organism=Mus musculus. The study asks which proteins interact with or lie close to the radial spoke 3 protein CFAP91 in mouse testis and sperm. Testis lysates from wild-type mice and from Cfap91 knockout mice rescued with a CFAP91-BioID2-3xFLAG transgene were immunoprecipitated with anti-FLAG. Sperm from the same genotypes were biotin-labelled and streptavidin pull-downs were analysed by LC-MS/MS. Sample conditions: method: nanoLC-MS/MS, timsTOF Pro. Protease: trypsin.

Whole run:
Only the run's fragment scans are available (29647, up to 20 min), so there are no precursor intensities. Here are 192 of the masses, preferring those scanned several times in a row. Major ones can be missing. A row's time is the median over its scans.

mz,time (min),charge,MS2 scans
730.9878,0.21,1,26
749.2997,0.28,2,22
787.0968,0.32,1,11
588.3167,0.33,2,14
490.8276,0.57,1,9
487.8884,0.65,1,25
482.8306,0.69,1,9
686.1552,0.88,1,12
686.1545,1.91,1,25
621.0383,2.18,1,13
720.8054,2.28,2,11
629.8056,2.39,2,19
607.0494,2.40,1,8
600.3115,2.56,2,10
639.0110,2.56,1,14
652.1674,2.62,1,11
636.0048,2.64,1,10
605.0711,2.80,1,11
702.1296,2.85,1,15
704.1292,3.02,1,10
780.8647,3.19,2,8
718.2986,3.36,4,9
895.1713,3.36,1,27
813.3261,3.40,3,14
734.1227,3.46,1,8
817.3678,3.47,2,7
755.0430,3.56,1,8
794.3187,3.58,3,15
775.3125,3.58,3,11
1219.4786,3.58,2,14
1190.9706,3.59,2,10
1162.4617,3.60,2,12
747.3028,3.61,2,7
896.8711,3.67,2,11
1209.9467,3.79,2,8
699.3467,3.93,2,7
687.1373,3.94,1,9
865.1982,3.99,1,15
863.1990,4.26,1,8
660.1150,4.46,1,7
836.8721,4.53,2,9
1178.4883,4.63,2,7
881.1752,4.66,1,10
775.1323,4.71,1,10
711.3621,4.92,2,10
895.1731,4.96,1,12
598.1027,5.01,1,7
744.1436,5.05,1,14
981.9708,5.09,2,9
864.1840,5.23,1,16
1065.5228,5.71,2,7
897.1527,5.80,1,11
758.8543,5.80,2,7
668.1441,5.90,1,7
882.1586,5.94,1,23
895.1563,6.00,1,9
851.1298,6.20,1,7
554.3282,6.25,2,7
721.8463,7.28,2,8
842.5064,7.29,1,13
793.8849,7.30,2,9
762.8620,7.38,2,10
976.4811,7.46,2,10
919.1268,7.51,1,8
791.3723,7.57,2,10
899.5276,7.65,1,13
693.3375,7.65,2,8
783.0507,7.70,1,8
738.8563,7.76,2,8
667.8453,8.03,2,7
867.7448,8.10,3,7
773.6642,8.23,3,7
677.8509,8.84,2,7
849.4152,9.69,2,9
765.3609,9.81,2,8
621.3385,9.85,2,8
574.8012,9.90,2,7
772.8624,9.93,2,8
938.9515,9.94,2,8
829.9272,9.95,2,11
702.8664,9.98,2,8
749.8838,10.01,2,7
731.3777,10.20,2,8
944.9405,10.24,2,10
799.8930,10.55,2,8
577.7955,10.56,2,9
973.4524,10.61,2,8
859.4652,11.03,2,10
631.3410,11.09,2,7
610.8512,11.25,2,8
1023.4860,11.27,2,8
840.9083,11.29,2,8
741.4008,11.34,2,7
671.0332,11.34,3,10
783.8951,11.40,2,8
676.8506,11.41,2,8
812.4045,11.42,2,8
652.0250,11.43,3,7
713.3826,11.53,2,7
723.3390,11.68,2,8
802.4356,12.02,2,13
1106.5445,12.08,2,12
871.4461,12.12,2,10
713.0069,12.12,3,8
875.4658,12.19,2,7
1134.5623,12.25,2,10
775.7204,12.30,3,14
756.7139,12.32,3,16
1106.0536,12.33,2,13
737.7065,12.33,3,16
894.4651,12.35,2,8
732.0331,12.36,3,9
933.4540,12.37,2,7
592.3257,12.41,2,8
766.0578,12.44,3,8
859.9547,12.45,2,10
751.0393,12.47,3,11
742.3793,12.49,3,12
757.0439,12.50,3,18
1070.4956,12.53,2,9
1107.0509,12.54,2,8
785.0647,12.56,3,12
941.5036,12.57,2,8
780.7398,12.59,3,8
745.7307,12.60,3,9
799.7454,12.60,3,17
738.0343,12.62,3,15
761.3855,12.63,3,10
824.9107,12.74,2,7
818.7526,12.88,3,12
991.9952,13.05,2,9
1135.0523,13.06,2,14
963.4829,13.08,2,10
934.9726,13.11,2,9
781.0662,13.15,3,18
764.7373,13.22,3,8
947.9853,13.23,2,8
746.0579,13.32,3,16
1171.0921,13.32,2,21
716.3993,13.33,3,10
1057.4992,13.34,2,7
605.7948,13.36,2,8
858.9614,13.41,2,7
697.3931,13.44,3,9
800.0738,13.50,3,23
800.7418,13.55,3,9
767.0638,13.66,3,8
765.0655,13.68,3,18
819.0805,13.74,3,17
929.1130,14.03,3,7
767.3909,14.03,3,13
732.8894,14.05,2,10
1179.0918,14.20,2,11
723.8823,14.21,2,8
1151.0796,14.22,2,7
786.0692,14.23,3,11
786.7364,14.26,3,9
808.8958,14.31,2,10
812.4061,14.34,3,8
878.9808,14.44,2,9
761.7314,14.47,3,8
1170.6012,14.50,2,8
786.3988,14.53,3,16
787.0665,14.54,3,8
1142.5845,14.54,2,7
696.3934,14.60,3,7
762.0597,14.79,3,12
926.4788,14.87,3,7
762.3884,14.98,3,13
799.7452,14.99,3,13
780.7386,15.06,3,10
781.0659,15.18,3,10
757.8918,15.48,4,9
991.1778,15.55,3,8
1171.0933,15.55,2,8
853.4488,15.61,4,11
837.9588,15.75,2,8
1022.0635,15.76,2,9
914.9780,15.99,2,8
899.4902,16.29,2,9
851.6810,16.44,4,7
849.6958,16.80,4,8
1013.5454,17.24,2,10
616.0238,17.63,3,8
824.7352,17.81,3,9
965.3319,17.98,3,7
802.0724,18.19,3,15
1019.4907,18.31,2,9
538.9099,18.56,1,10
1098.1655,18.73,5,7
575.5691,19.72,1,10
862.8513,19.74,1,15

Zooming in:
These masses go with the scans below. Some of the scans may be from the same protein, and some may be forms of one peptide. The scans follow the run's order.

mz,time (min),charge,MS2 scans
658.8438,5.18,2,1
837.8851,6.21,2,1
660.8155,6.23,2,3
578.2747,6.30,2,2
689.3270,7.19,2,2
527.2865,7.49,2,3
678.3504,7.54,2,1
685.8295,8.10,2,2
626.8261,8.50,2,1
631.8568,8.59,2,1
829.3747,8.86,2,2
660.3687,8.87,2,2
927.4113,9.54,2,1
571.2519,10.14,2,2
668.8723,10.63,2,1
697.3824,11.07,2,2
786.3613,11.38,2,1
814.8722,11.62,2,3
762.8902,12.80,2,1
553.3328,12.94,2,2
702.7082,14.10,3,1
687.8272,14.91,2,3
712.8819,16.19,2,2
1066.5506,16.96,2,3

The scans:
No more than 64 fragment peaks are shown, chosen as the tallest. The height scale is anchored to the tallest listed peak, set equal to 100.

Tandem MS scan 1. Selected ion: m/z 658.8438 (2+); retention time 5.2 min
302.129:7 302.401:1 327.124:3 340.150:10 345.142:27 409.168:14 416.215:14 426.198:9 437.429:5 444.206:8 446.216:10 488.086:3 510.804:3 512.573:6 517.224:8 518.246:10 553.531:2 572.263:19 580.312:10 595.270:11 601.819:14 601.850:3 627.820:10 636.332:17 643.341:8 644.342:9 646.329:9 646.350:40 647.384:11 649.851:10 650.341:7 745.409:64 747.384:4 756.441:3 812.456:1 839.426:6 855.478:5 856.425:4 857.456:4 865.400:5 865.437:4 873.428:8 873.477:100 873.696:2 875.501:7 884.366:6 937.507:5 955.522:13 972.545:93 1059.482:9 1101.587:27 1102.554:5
Leading candidate: (+57.02)-GTEVQVDDIKR
Match confidence: probable, 85%
Matched peaks:
| m/z | ion |
|---|---|
| 646.350 | y5 |
| 745.409 | y6 |
| 873.477 | y7 |
| 972.545 | y8 |
| 1101.587 | y9 |
| 601.819 | y10 2+ |
| 345.142 | b3 |
| 444.206 | b4 |
| 572.263 | b5 |
| 855.478 | y7-H2O |
| 955.522 | y8-NH3 |
| 327.124 | b3-H2O |
| 426.198 | b4-H2O |
| 884.366 | b8-NH3 |
| 416.215 | a4 |

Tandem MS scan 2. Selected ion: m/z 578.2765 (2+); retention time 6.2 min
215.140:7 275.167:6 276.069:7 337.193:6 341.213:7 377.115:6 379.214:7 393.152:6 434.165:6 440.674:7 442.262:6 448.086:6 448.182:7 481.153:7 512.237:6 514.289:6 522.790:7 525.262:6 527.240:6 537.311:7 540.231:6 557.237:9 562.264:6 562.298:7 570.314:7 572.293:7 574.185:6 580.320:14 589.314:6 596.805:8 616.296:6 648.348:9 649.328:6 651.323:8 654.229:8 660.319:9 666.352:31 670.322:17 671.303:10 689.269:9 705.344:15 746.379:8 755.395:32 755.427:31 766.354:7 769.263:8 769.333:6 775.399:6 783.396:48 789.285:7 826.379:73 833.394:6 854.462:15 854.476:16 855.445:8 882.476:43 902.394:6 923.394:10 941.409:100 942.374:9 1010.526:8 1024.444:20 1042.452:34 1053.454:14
Leading candidate: ITDC(+57.02)SQYLR
Match confidence: secure, 98%
Matched peaks:
| m/z | ion |
|---|---|
| 666.352 | y5 |
| 826.379 | y6 |
| 941.409 | y7 |
| 1042.452 | y8 |
| 215.140 | b2 |
| 562.298 | y4-NH3 |
| 648.348 | y5-H2O |
| 649.328 | y5-NH3 |
| 923.394 | y7-H2O |
| 1024.444 | y8-H2O |

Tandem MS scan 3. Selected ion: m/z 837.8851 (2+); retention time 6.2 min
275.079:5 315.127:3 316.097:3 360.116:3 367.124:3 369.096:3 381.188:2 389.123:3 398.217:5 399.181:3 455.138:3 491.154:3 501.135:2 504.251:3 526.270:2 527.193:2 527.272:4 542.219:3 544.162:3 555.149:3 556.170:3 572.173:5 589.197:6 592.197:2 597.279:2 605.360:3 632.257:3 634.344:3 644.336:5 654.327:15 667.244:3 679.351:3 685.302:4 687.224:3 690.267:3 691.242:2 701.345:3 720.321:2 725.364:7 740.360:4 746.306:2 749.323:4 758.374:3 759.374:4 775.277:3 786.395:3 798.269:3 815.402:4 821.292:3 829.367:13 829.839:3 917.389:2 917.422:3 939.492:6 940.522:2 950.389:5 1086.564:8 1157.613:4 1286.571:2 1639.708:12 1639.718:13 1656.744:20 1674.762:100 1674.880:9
Leading candidate: C(+57.02)NNEAFTLAQQHNK
Match confidence: secure, 99%
Matched peaks:
| m/z | ion |
|---|---|
| 398.217 | y3 |
| 526.270 | y4 |
| 654.327 | y5 |
| 725.364 | y6 |
| 939.492 | y8 |
| 1086.564 | y9 |
| 1157.613 | y10 |
| 275.079 | b2 |
| 389.123 | b3 |
| 589.197 | b5 |
| 950.389 | b8 |
| 381.188 | y3-NH3 |
| 501.135 | b4-NH3 |
| 572.173 | b5-NH3 |
| 829.367 | parent-NH3 2+ |
| 1674.762 | parent |
| 315.127 | int NEA |

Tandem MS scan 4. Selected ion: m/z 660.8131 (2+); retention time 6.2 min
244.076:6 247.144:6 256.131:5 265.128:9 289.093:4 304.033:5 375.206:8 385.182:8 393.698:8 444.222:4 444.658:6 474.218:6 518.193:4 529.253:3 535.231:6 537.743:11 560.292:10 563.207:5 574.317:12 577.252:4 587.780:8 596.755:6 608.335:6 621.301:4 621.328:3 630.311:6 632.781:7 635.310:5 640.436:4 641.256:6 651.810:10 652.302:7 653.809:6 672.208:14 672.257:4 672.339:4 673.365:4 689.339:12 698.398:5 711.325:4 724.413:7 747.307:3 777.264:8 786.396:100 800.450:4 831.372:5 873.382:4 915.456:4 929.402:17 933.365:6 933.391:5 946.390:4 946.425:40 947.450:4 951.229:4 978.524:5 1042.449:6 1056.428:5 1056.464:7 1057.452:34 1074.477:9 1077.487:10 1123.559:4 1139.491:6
Leading candidate: FVQC(+57.02)PDGELQK
Match confidence: secure, 99%
Matched peaks:
| m/z | ion |
|---|---|
| 574.317 | y5 |
| 689.339 | y6 |
| 786.396 | y7 |
| 393.698 | y7 2+ |
| 946.425 | y8 |
| 1074.477 | y9 |
| 537.743 | y9 2+ |
| 247.144 | b2 |
| 375.206 | b3 |
| 535.231 | b4 |
| 747.307 | b6 |
| 933.365 | b8 |
| 385.182 | y7-NH3 2+ |
| 929.402 | y8-NH3 |
| 1056.464 | y9-H2O |
| 1057.452 | y9-NH3 |
| 651.810 | parent-H2O 2+ |
| 652.302 | parent-NH3 2+ |
| 289.093 | int QC(+57.02) |

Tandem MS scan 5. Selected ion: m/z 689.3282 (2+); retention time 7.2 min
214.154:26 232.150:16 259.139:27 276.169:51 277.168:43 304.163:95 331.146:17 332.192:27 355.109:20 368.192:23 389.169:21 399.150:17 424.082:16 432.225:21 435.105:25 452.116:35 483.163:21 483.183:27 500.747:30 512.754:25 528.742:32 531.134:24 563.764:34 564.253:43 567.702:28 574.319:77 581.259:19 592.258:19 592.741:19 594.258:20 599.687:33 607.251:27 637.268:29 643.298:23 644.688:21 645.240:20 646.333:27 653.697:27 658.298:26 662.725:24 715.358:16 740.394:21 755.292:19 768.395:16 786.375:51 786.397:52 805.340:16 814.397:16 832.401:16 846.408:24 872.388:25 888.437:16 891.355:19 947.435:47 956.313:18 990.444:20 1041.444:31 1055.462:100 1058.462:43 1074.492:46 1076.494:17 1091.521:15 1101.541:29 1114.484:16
Leading candidate: (+57.02)-FVQC(+57.02)PDGELQK
Match confidence: uncertain, 40%
Matched peaks:
| m/z | ion |
|---|---|
| 574.319 | y5 |
| 786.397 | y7 |
| 1074.492 | y9 |
| 304.163 | b2 |
| 432.225 | b3 |
| 592.258 | b4 |
| 768.395 | y7-H2O |
| 528.742 | y9-H2O 2+ |
| 276.169 | a2 |
| 399.150 | int PDGE |

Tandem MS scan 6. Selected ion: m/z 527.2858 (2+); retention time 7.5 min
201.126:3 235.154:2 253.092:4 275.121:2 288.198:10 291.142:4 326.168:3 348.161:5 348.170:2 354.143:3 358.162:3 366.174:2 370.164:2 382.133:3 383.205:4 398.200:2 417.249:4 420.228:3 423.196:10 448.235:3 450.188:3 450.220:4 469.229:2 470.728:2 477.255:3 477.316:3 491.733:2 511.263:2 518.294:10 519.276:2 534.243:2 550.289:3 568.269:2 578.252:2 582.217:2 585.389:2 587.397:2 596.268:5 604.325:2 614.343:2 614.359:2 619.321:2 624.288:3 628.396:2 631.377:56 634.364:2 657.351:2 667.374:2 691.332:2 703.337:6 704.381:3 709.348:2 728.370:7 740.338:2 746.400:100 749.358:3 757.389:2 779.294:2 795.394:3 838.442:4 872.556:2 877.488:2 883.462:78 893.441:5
Leading candidate: (+57.02)-IHDLTELR
Match confidence: probable, 90%
Matched peaks:
| m/z | ion |
|---|---|
| 288.198 | y2 |
| 417.249 | y3 |
| 518.294 | y4 |
| 631.377 | y5 |
| 746.400 | y6 |
| 883.462 | y7 |
| 423.196 | b3 |
| 614.343 | y5-NH3 |
| 619.321 | b5-H2O |
| 253.092 | int HD |
| 366.174 | int HDL |

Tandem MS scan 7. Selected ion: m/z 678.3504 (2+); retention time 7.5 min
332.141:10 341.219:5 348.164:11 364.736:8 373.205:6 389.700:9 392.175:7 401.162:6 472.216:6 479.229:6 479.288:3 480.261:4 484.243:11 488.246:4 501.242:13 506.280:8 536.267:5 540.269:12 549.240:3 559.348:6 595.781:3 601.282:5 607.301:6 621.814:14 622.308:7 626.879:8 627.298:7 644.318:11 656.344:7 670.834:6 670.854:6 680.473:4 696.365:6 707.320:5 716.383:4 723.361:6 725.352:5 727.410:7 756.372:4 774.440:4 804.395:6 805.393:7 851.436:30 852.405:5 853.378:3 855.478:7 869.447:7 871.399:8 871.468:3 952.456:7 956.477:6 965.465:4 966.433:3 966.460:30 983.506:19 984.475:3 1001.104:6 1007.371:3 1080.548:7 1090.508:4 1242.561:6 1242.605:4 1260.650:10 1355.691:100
Leading candidate: IYLDHLNNPEK
Match confidence: secure, 99%
Matched peaks:
| m/z | ion |
|---|---|
| 373.205 | y3 |
| 851.436 | y7 |
| 966.460 | y8 |
| 540.269 | y9 2+ |
| 1242.605 | y10 |
| 621.814 | y10 2+ |
| 869.447 | b7 |
| 983.506 | b8 |
| 1080.548 | b9 |
| 696.365 | y6-H2O |
| 965.465 | b8-H2O |
| 1355.691 | parent |

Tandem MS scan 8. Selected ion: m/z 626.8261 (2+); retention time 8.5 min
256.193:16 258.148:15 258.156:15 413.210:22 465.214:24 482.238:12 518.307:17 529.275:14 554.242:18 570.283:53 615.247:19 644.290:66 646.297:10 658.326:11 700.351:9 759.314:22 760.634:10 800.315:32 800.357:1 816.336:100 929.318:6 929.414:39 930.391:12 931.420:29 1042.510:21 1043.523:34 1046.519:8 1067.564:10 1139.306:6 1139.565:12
Leading candidate: LPILGDAC(+57.02)HTR
Match confidence: secure, 99%
Matched peaks:
| m/z | ion |
|---|---|
| 644.290 | y5 |
| 759.314 | y6 |
| 816.336 | y7 |
| 929.414 | y8 |
| 465.214 | y8 2+ |
| 1042.510 | y9 |
| 1139.565 | y10 |
| 570.283 | y10 2+ |
| 258.156 | y2-H2O |

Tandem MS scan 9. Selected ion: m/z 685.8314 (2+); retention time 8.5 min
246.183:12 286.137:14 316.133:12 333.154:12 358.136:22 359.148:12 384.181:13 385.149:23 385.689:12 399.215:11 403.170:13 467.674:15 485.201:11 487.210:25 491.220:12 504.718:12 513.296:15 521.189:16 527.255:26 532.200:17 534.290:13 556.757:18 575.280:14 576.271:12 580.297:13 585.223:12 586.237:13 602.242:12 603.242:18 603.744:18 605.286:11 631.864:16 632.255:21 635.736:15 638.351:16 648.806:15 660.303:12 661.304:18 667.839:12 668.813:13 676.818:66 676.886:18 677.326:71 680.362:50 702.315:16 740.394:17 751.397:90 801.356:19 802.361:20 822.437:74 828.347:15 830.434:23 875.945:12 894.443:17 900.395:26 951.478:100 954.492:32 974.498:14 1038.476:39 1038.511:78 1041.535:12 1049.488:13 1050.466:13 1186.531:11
Leading candidate: (+57.02)-QFSEAAQLYEK
Match confidence: uncertain, 45%
Matched peaks:
| m/z | ion |
|---|---|
| 680.362 | y5 |
| 751.397 | y6 |
| 822.437 | y7 |
| 951.478 | y8 |
| 1038.511 | y9 |
| 333.154 | b2 |
| 534.290 | y4-H2O |
| 316.133 | b2-NH3 |
| 532.200 | b4-NH3 |
| 603.242 | b5-NH3 |
| 801.356 | b7-H2O |
| 677.326 | parent-NH3 2+ |

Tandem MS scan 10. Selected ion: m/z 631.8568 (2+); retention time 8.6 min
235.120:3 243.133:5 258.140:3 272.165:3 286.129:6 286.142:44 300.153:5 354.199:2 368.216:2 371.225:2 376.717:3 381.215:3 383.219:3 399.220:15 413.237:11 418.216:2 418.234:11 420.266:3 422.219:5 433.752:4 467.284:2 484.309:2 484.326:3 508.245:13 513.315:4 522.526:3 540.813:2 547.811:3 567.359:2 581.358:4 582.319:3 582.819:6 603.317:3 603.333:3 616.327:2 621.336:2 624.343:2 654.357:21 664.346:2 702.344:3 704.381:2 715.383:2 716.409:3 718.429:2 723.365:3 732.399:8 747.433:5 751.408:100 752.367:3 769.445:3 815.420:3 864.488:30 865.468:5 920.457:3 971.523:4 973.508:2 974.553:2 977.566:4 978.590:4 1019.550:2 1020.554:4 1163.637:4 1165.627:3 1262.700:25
Leading candidate: VGELLPHVSSPK
Match confidence: secure, 99%
Matched peaks:
| m/z | ion |
|---|---|
| 418.234 | y4 |
| 654.357 | y6 |
| 751.408 | y7 |
| 864.488 | y8 |
| 977.566 | y9 |
| 1163.637 | y11 |
| 582.319 | y11 2+ |
| 286.142 | b3 |
| 399.220 | b4 |
| 1019.550 | b10 |
| 381.215 | b4-H2O |
| 258.140 | a3 |
| 371.225 | a4 |
| 1262.700 | parent |
| 235.120 | int PH |
| 243.133 | int EL |
| 300.153 | int GEL |
| 413.237 | int GELL |

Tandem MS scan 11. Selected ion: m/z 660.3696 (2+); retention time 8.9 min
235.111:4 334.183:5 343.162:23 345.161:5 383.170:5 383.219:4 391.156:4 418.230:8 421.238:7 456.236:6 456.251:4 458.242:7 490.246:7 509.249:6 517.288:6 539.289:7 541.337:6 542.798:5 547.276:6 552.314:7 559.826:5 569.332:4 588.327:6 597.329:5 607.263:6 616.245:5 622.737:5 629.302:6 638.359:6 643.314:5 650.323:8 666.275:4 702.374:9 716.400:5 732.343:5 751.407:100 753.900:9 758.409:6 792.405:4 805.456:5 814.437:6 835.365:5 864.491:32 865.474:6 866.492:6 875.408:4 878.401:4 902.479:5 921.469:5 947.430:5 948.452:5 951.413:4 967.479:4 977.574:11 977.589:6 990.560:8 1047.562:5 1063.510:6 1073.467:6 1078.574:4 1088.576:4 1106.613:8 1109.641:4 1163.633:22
Relative to scan 10, the neutral mass is about 57.03 Da heavier. Recurring here: scan 10's y4, y7, y8, y9 and y11. Moved by the same mass: scan 10's b3 to 343.162, b4 to 456.251.
Leading candidate: (+57.02)-VGELLPHVSSPK
Match confidence: probable, 85%
Matched peaks:
| m/z | ion |
|---|---|
| 418.230 | y4 |
| 517.288 | y5 |
| 751.407 | y7 |
| 864.491 | y8 |
| 977.574 | y9 |
| 1106.613 | y10 |
| 1163.633 | y11 |
| 343.162 | b3 |
| 456.251 | b4 |
| 569.332 | b5 |

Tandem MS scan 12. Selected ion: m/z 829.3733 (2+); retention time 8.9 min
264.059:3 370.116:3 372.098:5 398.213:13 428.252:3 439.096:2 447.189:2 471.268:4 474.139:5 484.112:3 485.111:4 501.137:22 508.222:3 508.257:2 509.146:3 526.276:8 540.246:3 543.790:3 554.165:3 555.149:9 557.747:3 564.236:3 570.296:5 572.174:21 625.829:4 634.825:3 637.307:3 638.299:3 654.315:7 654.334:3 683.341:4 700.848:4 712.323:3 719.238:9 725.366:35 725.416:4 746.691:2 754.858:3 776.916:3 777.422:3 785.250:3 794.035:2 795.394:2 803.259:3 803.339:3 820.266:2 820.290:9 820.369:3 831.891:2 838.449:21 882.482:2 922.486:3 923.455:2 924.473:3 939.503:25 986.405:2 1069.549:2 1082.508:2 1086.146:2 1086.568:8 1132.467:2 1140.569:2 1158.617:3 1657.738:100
Relative to scan 3, this peptide measures about 17.02 Da lighter. Recurring here: scan 3's y3, y4, y5, y6, y8 and y9. Shifted by that mass: scan 3's b3 to 372.098, b5 to 572.174.
Leading candidate: C(+57.02)N(-17.03)NEAFTLAQQHNK
Match confidence: favoured, 70%
Matched peaks:
| m/z | ion |
|---|---|
| 398.213 | y3 |
| 526.276 | y4 |
| 654.334 | y5 |
| 725.366 | y6 |
| 838.449 | y7 |
| 939.503 | y8 |
| 1086.568 | y9 |
| 543.790 | y9 2+ |
| 700.848 | y12 2+ |
| 372.098 | b3 |
| 501.137 | b4 |
| 572.174 | b5 |
| 719.238 | b6 |
| 820.290 | b7 |
| 1132.467 | b10 |
| 508.257 | y4-H2O |
| 637.307 | y5-NH3 |
| 1069.549 | y9-NH3 |
| 1140.569 | y10-NH3 |
| 570.296 | y10-H2O 2+ |
| 634.825 | y11-H2O 2+ |
| 484.112 | b4-NH3 |
| 554.165 | b5-H2O |
| 555.149 | b5-NH3 |
| 803.259 | b7-NH3 |
| 986.405 | b9-H2O |
| 820.369 | parent-H2O 2+ |
| 1657.738 | parent |
| 508.222 | int QQHN |

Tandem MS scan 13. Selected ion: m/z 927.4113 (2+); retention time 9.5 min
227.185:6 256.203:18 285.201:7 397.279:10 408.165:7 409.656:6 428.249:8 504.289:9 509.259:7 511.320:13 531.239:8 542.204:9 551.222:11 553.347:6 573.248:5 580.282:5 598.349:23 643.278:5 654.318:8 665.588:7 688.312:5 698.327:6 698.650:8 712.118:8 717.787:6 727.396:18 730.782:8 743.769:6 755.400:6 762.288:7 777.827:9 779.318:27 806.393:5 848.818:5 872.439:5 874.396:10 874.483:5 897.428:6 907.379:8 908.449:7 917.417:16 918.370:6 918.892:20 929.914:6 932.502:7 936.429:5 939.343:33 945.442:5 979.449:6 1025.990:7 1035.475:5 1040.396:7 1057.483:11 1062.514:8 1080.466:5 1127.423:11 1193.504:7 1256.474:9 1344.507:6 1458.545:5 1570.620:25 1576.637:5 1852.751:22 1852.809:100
Leading candidate: (+57.02)-ILLNSESTC(+57.02)PMC(+57.02)SER
Match confidence: favoured, 75%
Matched peaks:
| m/z | ion |
|---|---|
| 551.222 | y4 |
| 779.318 | y6 |
| 939.343 | y7 |
| 1040.396 | y8 |
| 1127.423 | y9 |
| 1256.474 | y10 |
| 1570.620 | y13 |
| 397.279 | b3 |
| 511.320 | b4 |
| 598.349 | b5 |
| 727.396 | b6 |
| 762.288 | y6-NH3 |
| 1057.483 | b9-H2O |
| 256.203 | a2 |
| 918.892 | parent-NH3 2+ |
| 428.249 | int LLNS |

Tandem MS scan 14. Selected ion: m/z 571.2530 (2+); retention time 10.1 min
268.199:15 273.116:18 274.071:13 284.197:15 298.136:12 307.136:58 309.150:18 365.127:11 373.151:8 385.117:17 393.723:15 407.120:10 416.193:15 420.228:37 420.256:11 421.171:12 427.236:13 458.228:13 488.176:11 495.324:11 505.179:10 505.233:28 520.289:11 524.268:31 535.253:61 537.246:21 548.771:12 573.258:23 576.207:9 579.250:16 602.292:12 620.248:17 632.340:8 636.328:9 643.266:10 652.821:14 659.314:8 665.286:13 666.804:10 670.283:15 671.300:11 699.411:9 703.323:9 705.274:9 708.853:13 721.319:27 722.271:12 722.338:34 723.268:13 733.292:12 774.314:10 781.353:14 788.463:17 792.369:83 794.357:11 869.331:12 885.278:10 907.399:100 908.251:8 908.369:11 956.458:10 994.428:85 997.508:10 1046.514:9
Leading candidate: FSDAWDIC(+57.02)K
Match confidence: secure, 99%
Matched peaks:
| m/z | ion |
|---|---|
| 420.228 | y3 |
| 535.253 | y4 |
| 792.369 | y6 |
| 907.399 | y7 |
| 994.428 | y8 |
| 421.171 | b4 |
| 722.271 | b6 |
| 703.323 | y5-H2O |
| 373.151 | int DAW |
| 488.176 | int DAWD |

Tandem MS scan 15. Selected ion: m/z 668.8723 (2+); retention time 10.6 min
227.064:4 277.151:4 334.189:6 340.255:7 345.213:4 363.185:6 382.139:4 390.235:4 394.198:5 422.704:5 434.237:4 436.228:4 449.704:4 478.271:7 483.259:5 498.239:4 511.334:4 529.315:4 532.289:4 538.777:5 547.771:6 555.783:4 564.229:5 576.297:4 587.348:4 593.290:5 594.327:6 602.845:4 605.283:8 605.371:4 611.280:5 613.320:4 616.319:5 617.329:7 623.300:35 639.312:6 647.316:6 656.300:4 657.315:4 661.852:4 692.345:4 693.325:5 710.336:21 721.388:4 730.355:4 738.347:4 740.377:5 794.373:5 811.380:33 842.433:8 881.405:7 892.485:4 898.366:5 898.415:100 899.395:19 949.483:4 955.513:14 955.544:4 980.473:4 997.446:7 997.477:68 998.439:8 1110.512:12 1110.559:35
Leading candidate: LLIVSTSPYSEK
Match confidence: secure, 99%
Matched peaks:
| m/z | ion |
|---|---|
| 363.185 | y3 |
| 623.300 | y5 |
| 710.336 | y6 |
| 811.380 | y7 |
| 898.415 | y8 |
| 449.704 | y8 2+ |
| 997.477 | y9 |
| 1110.559 | y10 |
| 555.783 | y10 2+ |
| 340.255 | b3 |
| 605.283 | y5-H2O |

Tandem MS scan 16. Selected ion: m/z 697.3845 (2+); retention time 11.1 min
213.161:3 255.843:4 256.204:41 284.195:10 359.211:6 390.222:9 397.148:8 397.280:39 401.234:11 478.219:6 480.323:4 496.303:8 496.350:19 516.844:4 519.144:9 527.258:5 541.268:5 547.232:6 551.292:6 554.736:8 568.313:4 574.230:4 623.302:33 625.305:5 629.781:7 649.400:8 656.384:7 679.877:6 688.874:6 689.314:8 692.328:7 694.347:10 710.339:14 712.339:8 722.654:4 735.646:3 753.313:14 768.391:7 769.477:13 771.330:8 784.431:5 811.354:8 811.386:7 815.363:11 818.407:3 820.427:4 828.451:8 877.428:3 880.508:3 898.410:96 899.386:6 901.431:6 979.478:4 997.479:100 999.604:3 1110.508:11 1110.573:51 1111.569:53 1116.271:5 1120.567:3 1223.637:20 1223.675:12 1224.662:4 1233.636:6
Relative to scan 15, the neutral mass is about 57.02 Da heavier. The peaks in common include scan 15's y5, y6, y7, y8, y9 and y10. Shifted by that mass: scan 15's b3 to 397.280.
Leading candidate: (+57.02)-LLIVSTSPYSEK
Match confidence: probable, 90%
Matched peaks:
| m/z | ion |
|---|---|
| 623.302 | y5 |
| 710.339 | y6 |
| 811.386 | y7 |
| 898.410 | y8 |
| 997.479 | y9 |
| 1110.573 | y10 |
| 1223.637 | y11 |
| 284.195 | b2 |
| 397.280 | b3 |
| 496.350 | b4 |
| 692.328 | y6-H2O |
| 979.478 | y9-H2O |
| 256.204 | a2 |
| 688.874 | parent-NH3 2+ |
| 213.161 | int IV |
| 1111.569 | y10 isotope |

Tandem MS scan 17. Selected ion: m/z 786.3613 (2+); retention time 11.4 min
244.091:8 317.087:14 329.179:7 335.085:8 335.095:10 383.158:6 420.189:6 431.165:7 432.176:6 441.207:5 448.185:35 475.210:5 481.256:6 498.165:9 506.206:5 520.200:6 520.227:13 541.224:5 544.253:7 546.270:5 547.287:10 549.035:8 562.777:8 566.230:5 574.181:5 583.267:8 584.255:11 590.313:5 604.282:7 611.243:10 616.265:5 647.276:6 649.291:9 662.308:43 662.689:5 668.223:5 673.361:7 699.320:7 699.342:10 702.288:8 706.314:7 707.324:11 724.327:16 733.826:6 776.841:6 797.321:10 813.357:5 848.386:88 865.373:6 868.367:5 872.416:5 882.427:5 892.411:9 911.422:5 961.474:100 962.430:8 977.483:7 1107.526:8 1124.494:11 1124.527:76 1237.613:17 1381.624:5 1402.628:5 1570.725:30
Leading candidate: SSC(+57.02)IYLWDANTNK
Match confidence: secure, 99%
Matched peaks:
| m/z | ion |
|---|---|
| 547.287 | y5 |
| 662.308 | y6 |
| 848.386 | y7 |
| 961.474 | y8 |
| 1124.527 | y9 |
| 562.777 | y9 2+ |
| 1237.613 | y10 |
| 699.320 | y11 2+ |
| 448.185 | b4 |
| 611.243 | b5 |
| 724.327 | b6 |
| 1107.526 | y9-NH3 |
| 733.826 | y12-H2O 2+ |
| 317.087 | b3-H2O |
| 706.314 | b6-H2O |
| 892.411 | b7-H2O |
| 420.189 | a4 |

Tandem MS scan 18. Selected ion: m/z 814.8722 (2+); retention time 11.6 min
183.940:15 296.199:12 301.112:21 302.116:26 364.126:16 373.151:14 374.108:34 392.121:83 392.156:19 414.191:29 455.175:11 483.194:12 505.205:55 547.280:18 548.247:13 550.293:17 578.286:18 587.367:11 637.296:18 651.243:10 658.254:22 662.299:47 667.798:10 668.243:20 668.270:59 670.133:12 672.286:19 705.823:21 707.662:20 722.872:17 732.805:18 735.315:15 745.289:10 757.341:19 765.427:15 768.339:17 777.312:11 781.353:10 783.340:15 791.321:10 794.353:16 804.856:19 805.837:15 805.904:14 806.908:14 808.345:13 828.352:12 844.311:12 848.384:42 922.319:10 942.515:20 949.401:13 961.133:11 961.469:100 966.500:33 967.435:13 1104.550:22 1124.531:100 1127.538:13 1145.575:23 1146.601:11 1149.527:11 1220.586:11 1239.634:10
Relative to scan 17, the neutral mass is about 57.02 Da heavier. Shared peaks include scan 17's y5, y7, y8 and y9. Shifted by that mass: that scan's b4 to 505.205, b5 to 668.270, b6 to 781.353.
Leading candidate: (+57.02)-SSC(+57.02)IYLWDANTNK
Match confidence: favoured, 75%
Matched peaks:
| m/z | ion |
|---|---|
| 547.280 | y5 |
| 848.384 | y7 |
| 961.469 | y8 |
| 1124.531 | y9 |
| 392.121 | b3 |
| 505.205 | b4 |
| 668.270 | b5 |
| 781.353 | b6 |
| 967.435 | b7 |
| 1220.586 | y10-NH3 |
| 374.108 | b3-H2O |
| 364.126 | a3 |
| 301.112 | int DAN |
| 373.151 | int WDA |

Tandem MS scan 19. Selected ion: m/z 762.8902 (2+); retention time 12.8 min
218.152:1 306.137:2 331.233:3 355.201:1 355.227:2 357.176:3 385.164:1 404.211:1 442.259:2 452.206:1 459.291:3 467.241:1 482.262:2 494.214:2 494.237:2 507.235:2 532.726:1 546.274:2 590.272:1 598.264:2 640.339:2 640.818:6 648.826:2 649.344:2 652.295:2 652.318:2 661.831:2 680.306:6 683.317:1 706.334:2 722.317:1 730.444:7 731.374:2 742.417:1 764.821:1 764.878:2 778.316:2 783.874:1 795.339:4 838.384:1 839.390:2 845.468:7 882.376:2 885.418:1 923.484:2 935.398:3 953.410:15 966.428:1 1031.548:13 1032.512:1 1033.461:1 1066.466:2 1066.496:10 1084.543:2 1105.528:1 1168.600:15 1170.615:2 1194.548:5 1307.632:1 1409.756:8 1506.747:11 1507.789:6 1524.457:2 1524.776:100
Leading candidate: DLQHWDSALQLAK
Match confidence: secure, 99%
Matched peaks:
| m/z | ion |
|---|---|
| 218.152 | y2 |
| 331.233 | y3 |
| 459.291 | y4 |
| 730.444 | y7 |
| 845.468 | y8 |
| 1031.548 | y9 |
| 1168.600 | y10 |
| 648.826 | y11 2+ |
| 1409.756 | y12 |
| 357.176 | b3 |
| 494.237 | b4 |
| 680.306 | b5 |
| 795.339 | b6 |
| 882.376 | b7 |
| 953.410 | b8 |
| 1066.496 | b9 |
| 1194.548 | b10 |
| 1307.632 | b11 |
| 442.259 | y4-NH3 |
| 778.316 | b6-NH3 |
| 935.398 | b8-H2O |
| 652.318 | a5 |
| 1524.776 | parent |
| 452.206 | int QHW |

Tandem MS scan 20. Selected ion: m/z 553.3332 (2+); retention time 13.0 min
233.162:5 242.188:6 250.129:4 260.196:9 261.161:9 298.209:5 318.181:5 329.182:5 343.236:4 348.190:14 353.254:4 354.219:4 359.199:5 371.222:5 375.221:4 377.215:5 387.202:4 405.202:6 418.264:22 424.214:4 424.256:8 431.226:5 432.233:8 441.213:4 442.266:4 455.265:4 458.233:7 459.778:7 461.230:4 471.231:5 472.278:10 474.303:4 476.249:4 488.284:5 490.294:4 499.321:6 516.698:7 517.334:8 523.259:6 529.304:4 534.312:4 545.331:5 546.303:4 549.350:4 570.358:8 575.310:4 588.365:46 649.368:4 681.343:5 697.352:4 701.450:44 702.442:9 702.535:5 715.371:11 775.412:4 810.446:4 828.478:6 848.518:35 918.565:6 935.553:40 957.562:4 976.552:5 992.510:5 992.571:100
Leading candidate: IGSFLAVGTIK
Match confidence: secure, 99%
Matched peaks:
| m/z | ion |
|---|---|
| 260.196 | y2 |
| 418.264 | y4 |
| 517.334 | y5 |
| 588.365 | y6 |
| 701.450 | y7 |
| 848.518 | y8 |
| 935.553 | y9 |
| 992.571 | y10 |
| 343.236 | y3-H2O |
| 499.321 | y5-H2O |
| 570.358 | y6-H2O |
| 488.284 | y10-NH3 2+ |
| 387.202 | b4-H2O |
| 233.162 | int FL-CO |
| 261.161 | int FL |
| 329.182 | int AVGT |
| 348.190 | int SFL |

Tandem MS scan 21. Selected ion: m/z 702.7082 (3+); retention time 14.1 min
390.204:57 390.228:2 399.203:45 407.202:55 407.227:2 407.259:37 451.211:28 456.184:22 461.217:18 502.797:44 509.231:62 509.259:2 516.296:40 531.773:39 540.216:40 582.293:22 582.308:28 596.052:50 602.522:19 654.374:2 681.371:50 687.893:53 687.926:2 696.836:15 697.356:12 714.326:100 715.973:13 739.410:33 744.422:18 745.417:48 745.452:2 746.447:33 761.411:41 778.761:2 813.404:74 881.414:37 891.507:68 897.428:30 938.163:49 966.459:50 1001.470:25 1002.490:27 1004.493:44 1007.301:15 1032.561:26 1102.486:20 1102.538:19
Leading candidate: FPSHIVPILTSTVIEC(+57.02)HR
Match confidence: probable, 90%
Matched peaks:
| m/z | ion |
|---|---|
| 714.326 | y5 |
| 813.404 | y6 |
| 407.202 | y6 2+ |
| 1001.470 | y8 |
| 1102.538 | y9 |
| 582.308 | b5 |
| 681.371 | b6 |
| 891.507 | b8 |
| 502.797 | b9 2+ |
| 897.428 | y7-NH3 |
| 451.211 | b4-H2O |
| 687.893 | b13-H2O 2+ |
| 744.422 | b14-H2O 2+ |

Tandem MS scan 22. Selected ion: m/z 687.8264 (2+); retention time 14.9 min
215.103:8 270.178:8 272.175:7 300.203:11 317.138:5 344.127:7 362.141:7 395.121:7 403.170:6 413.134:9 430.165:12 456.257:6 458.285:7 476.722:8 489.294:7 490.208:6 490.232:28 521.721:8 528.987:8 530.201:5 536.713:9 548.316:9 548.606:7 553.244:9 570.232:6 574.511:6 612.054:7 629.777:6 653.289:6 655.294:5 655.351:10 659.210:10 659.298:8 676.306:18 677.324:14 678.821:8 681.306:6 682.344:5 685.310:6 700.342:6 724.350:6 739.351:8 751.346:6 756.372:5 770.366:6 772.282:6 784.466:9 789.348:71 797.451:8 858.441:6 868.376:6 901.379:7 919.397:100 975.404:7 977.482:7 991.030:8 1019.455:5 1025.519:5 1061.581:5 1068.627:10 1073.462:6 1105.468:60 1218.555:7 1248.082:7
Leading candidate: GVLWENWPMDK
Match confidence: secure, 99%
Matched peaks:
| m/z | ion |
|---|---|
| 490.232 | y4 |
| 676.306 | y5 |
| 919.397 | y7 |
| 1105.468 | y8 |
| 553.244 | y8 2+ |
| 1218.555 | y9 |
| 270.178 | b3 |
| 456.257 | b4 |
| 659.298 | y5-NH3 |
| 901.379 | y7-H2O |
| 868.376 | b7-NH3 |
| 678.821 | parent-H2O 2+ |
| 344.127 | int PMD |
| 530.201 | int WPMD |

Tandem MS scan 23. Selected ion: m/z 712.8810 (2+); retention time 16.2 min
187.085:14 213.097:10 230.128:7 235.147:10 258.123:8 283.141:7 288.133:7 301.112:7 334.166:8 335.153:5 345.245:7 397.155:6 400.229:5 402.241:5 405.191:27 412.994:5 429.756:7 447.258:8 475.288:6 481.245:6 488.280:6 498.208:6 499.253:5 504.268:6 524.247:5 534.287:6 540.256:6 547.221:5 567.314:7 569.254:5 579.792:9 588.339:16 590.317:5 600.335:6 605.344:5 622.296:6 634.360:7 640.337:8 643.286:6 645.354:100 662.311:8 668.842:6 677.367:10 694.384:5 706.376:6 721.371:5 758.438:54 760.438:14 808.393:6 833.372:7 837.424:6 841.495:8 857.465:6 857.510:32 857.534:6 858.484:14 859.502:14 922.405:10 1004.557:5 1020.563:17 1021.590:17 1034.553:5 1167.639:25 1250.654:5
Leading candidate: AWFYVLGENVVK
Match confidence: secure, 99%
Matched peaks:
| m/z | ion |
|---|---|
| 345.245 | y3 |
| 588.339 | y5 |
| 645.354 | y6 |
| 758.438 | y7 |
| 857.510 | y8 |
| 1020.563 | y9 |
| 1167.639 | y10 |
| 677.367 | y11 2+ |
| 258.123 | b2 |
| 405.191 | b3 |
| 837.424 | b7 |
| 668.842 | y11-NH3 2+ |
| 230.128 | a2 |
| 301.112 | int GEN |

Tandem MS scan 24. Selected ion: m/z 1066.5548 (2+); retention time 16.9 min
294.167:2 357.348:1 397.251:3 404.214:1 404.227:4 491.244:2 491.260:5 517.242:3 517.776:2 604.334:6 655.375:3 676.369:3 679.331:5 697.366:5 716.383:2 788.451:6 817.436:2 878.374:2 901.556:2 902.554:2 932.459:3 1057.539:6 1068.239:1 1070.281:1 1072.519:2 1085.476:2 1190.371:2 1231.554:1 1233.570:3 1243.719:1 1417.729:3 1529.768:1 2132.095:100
Leading candidate: GLGTLSWTDDGQLLALSTQR
Match confidence: probable, 90%
Matched peaks:
| m/z | ion |
|---|---|
| 404.227 | y3 |
| 491.260 | y4 |
| 604.334 | y5 |
| 788.451 | y7 |
| 901.556 | y8 |
| 1417.729 | y13 |
| 1231.554 | b12 |
| 697.366 | b7-H2O |
| 1085.476 | b11-H2O |
| 1057.539 | parent-H2O 2+ |
| 2132.095 | parent |

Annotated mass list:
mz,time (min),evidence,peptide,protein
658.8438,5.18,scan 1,(+57.02)-GTEVQVDDIKR,Ruvbl2
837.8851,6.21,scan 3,C(+57.02)NNEAFTLAQQHNK,Wdr19
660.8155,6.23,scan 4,FVQC(+57.02)PDGELQK,Ruvbl2
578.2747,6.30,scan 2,ITDC(+57.02)SQYLR,Wdr19
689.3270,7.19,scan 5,(+57.02)-FVQC(+57.02)PDGELQK (only a guess),"Ruvbl2, if the peptide is right"
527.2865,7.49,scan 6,(+57.02)-IHDLTELR,Wdr19
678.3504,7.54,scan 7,IYLDHLNNPEK,Wdr19
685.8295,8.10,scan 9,(+57.02)-QFSEAAQLYEK (only a guess),"Wdr19, if the peptide is right"
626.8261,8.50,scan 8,LPILGDAC(+57.02)HTR,Wdr19
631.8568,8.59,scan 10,VGELLPHVSSPK,Wdr19
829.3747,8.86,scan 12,C(+57.02)N(-17.03)NEAFTLAQQHNK (uncertain),"Wdr19, if the peptide is right"
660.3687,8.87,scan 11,(+57.02)-VGELLPHVSSPK,Wdr19
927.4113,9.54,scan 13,(+57.02)-ILLNSESTC(+57.02)PMC(+57.02)SER (uncertain),"Wdr19, if the peptide is right"
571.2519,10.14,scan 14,FSDAWDIC(+57.02)K,Wdr19
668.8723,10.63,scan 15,LLIVSTSPYSEK,Ruvbl2
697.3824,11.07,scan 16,(+57.02)-LLIVSTSPYSEK,Ruvbl2
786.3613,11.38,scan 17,SSC(+57.02)IYLWDANTNK,Wdr19
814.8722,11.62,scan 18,(+57.02)-SSC(+57.02)IYLWDANTNK (uncertain),"Wdr19, if the peptide is right"
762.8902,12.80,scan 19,DLQHWDSALQLAK,Wdr19
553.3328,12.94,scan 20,IGSFLAVGTIK,Wdr19
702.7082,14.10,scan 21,FPSHIVPILTSTVIEC(+57.02)HR,Wdr19
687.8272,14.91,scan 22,GVLWENWPMDK,Wdr19
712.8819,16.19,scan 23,AWFYVLGENVVK,Wdr19
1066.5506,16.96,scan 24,GLGTLSWTDDGQLLALSTQR,Wdr19

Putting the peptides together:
- Scans 1, 4, 15 and 16: 3 peptides of RuvB-like 2 (Ruvbl2, Q9WTM5). These scans cover residues 224-234, 354-365 and 418-428 of its 463 residues. Scan 5 may belong here too.
- Scans 2, 3, 6, 7, 8, 10, 11, 14, 17, 19, 20, 21, 22, 23 and 24: 14 peptides of WD repeat-containing protein 19 (Wdr19, Q3UGF1). These scans cover residues 76-88, 108-118, 300-307, 321-340, 350-360, 408-419, 560-570, 662-670, 755-767, 885-896, 930-940, 979-992, 1186-1203 and 1329-1337 of its 1341 residues. Scans 9, 12, 13 and 18 may belong here too.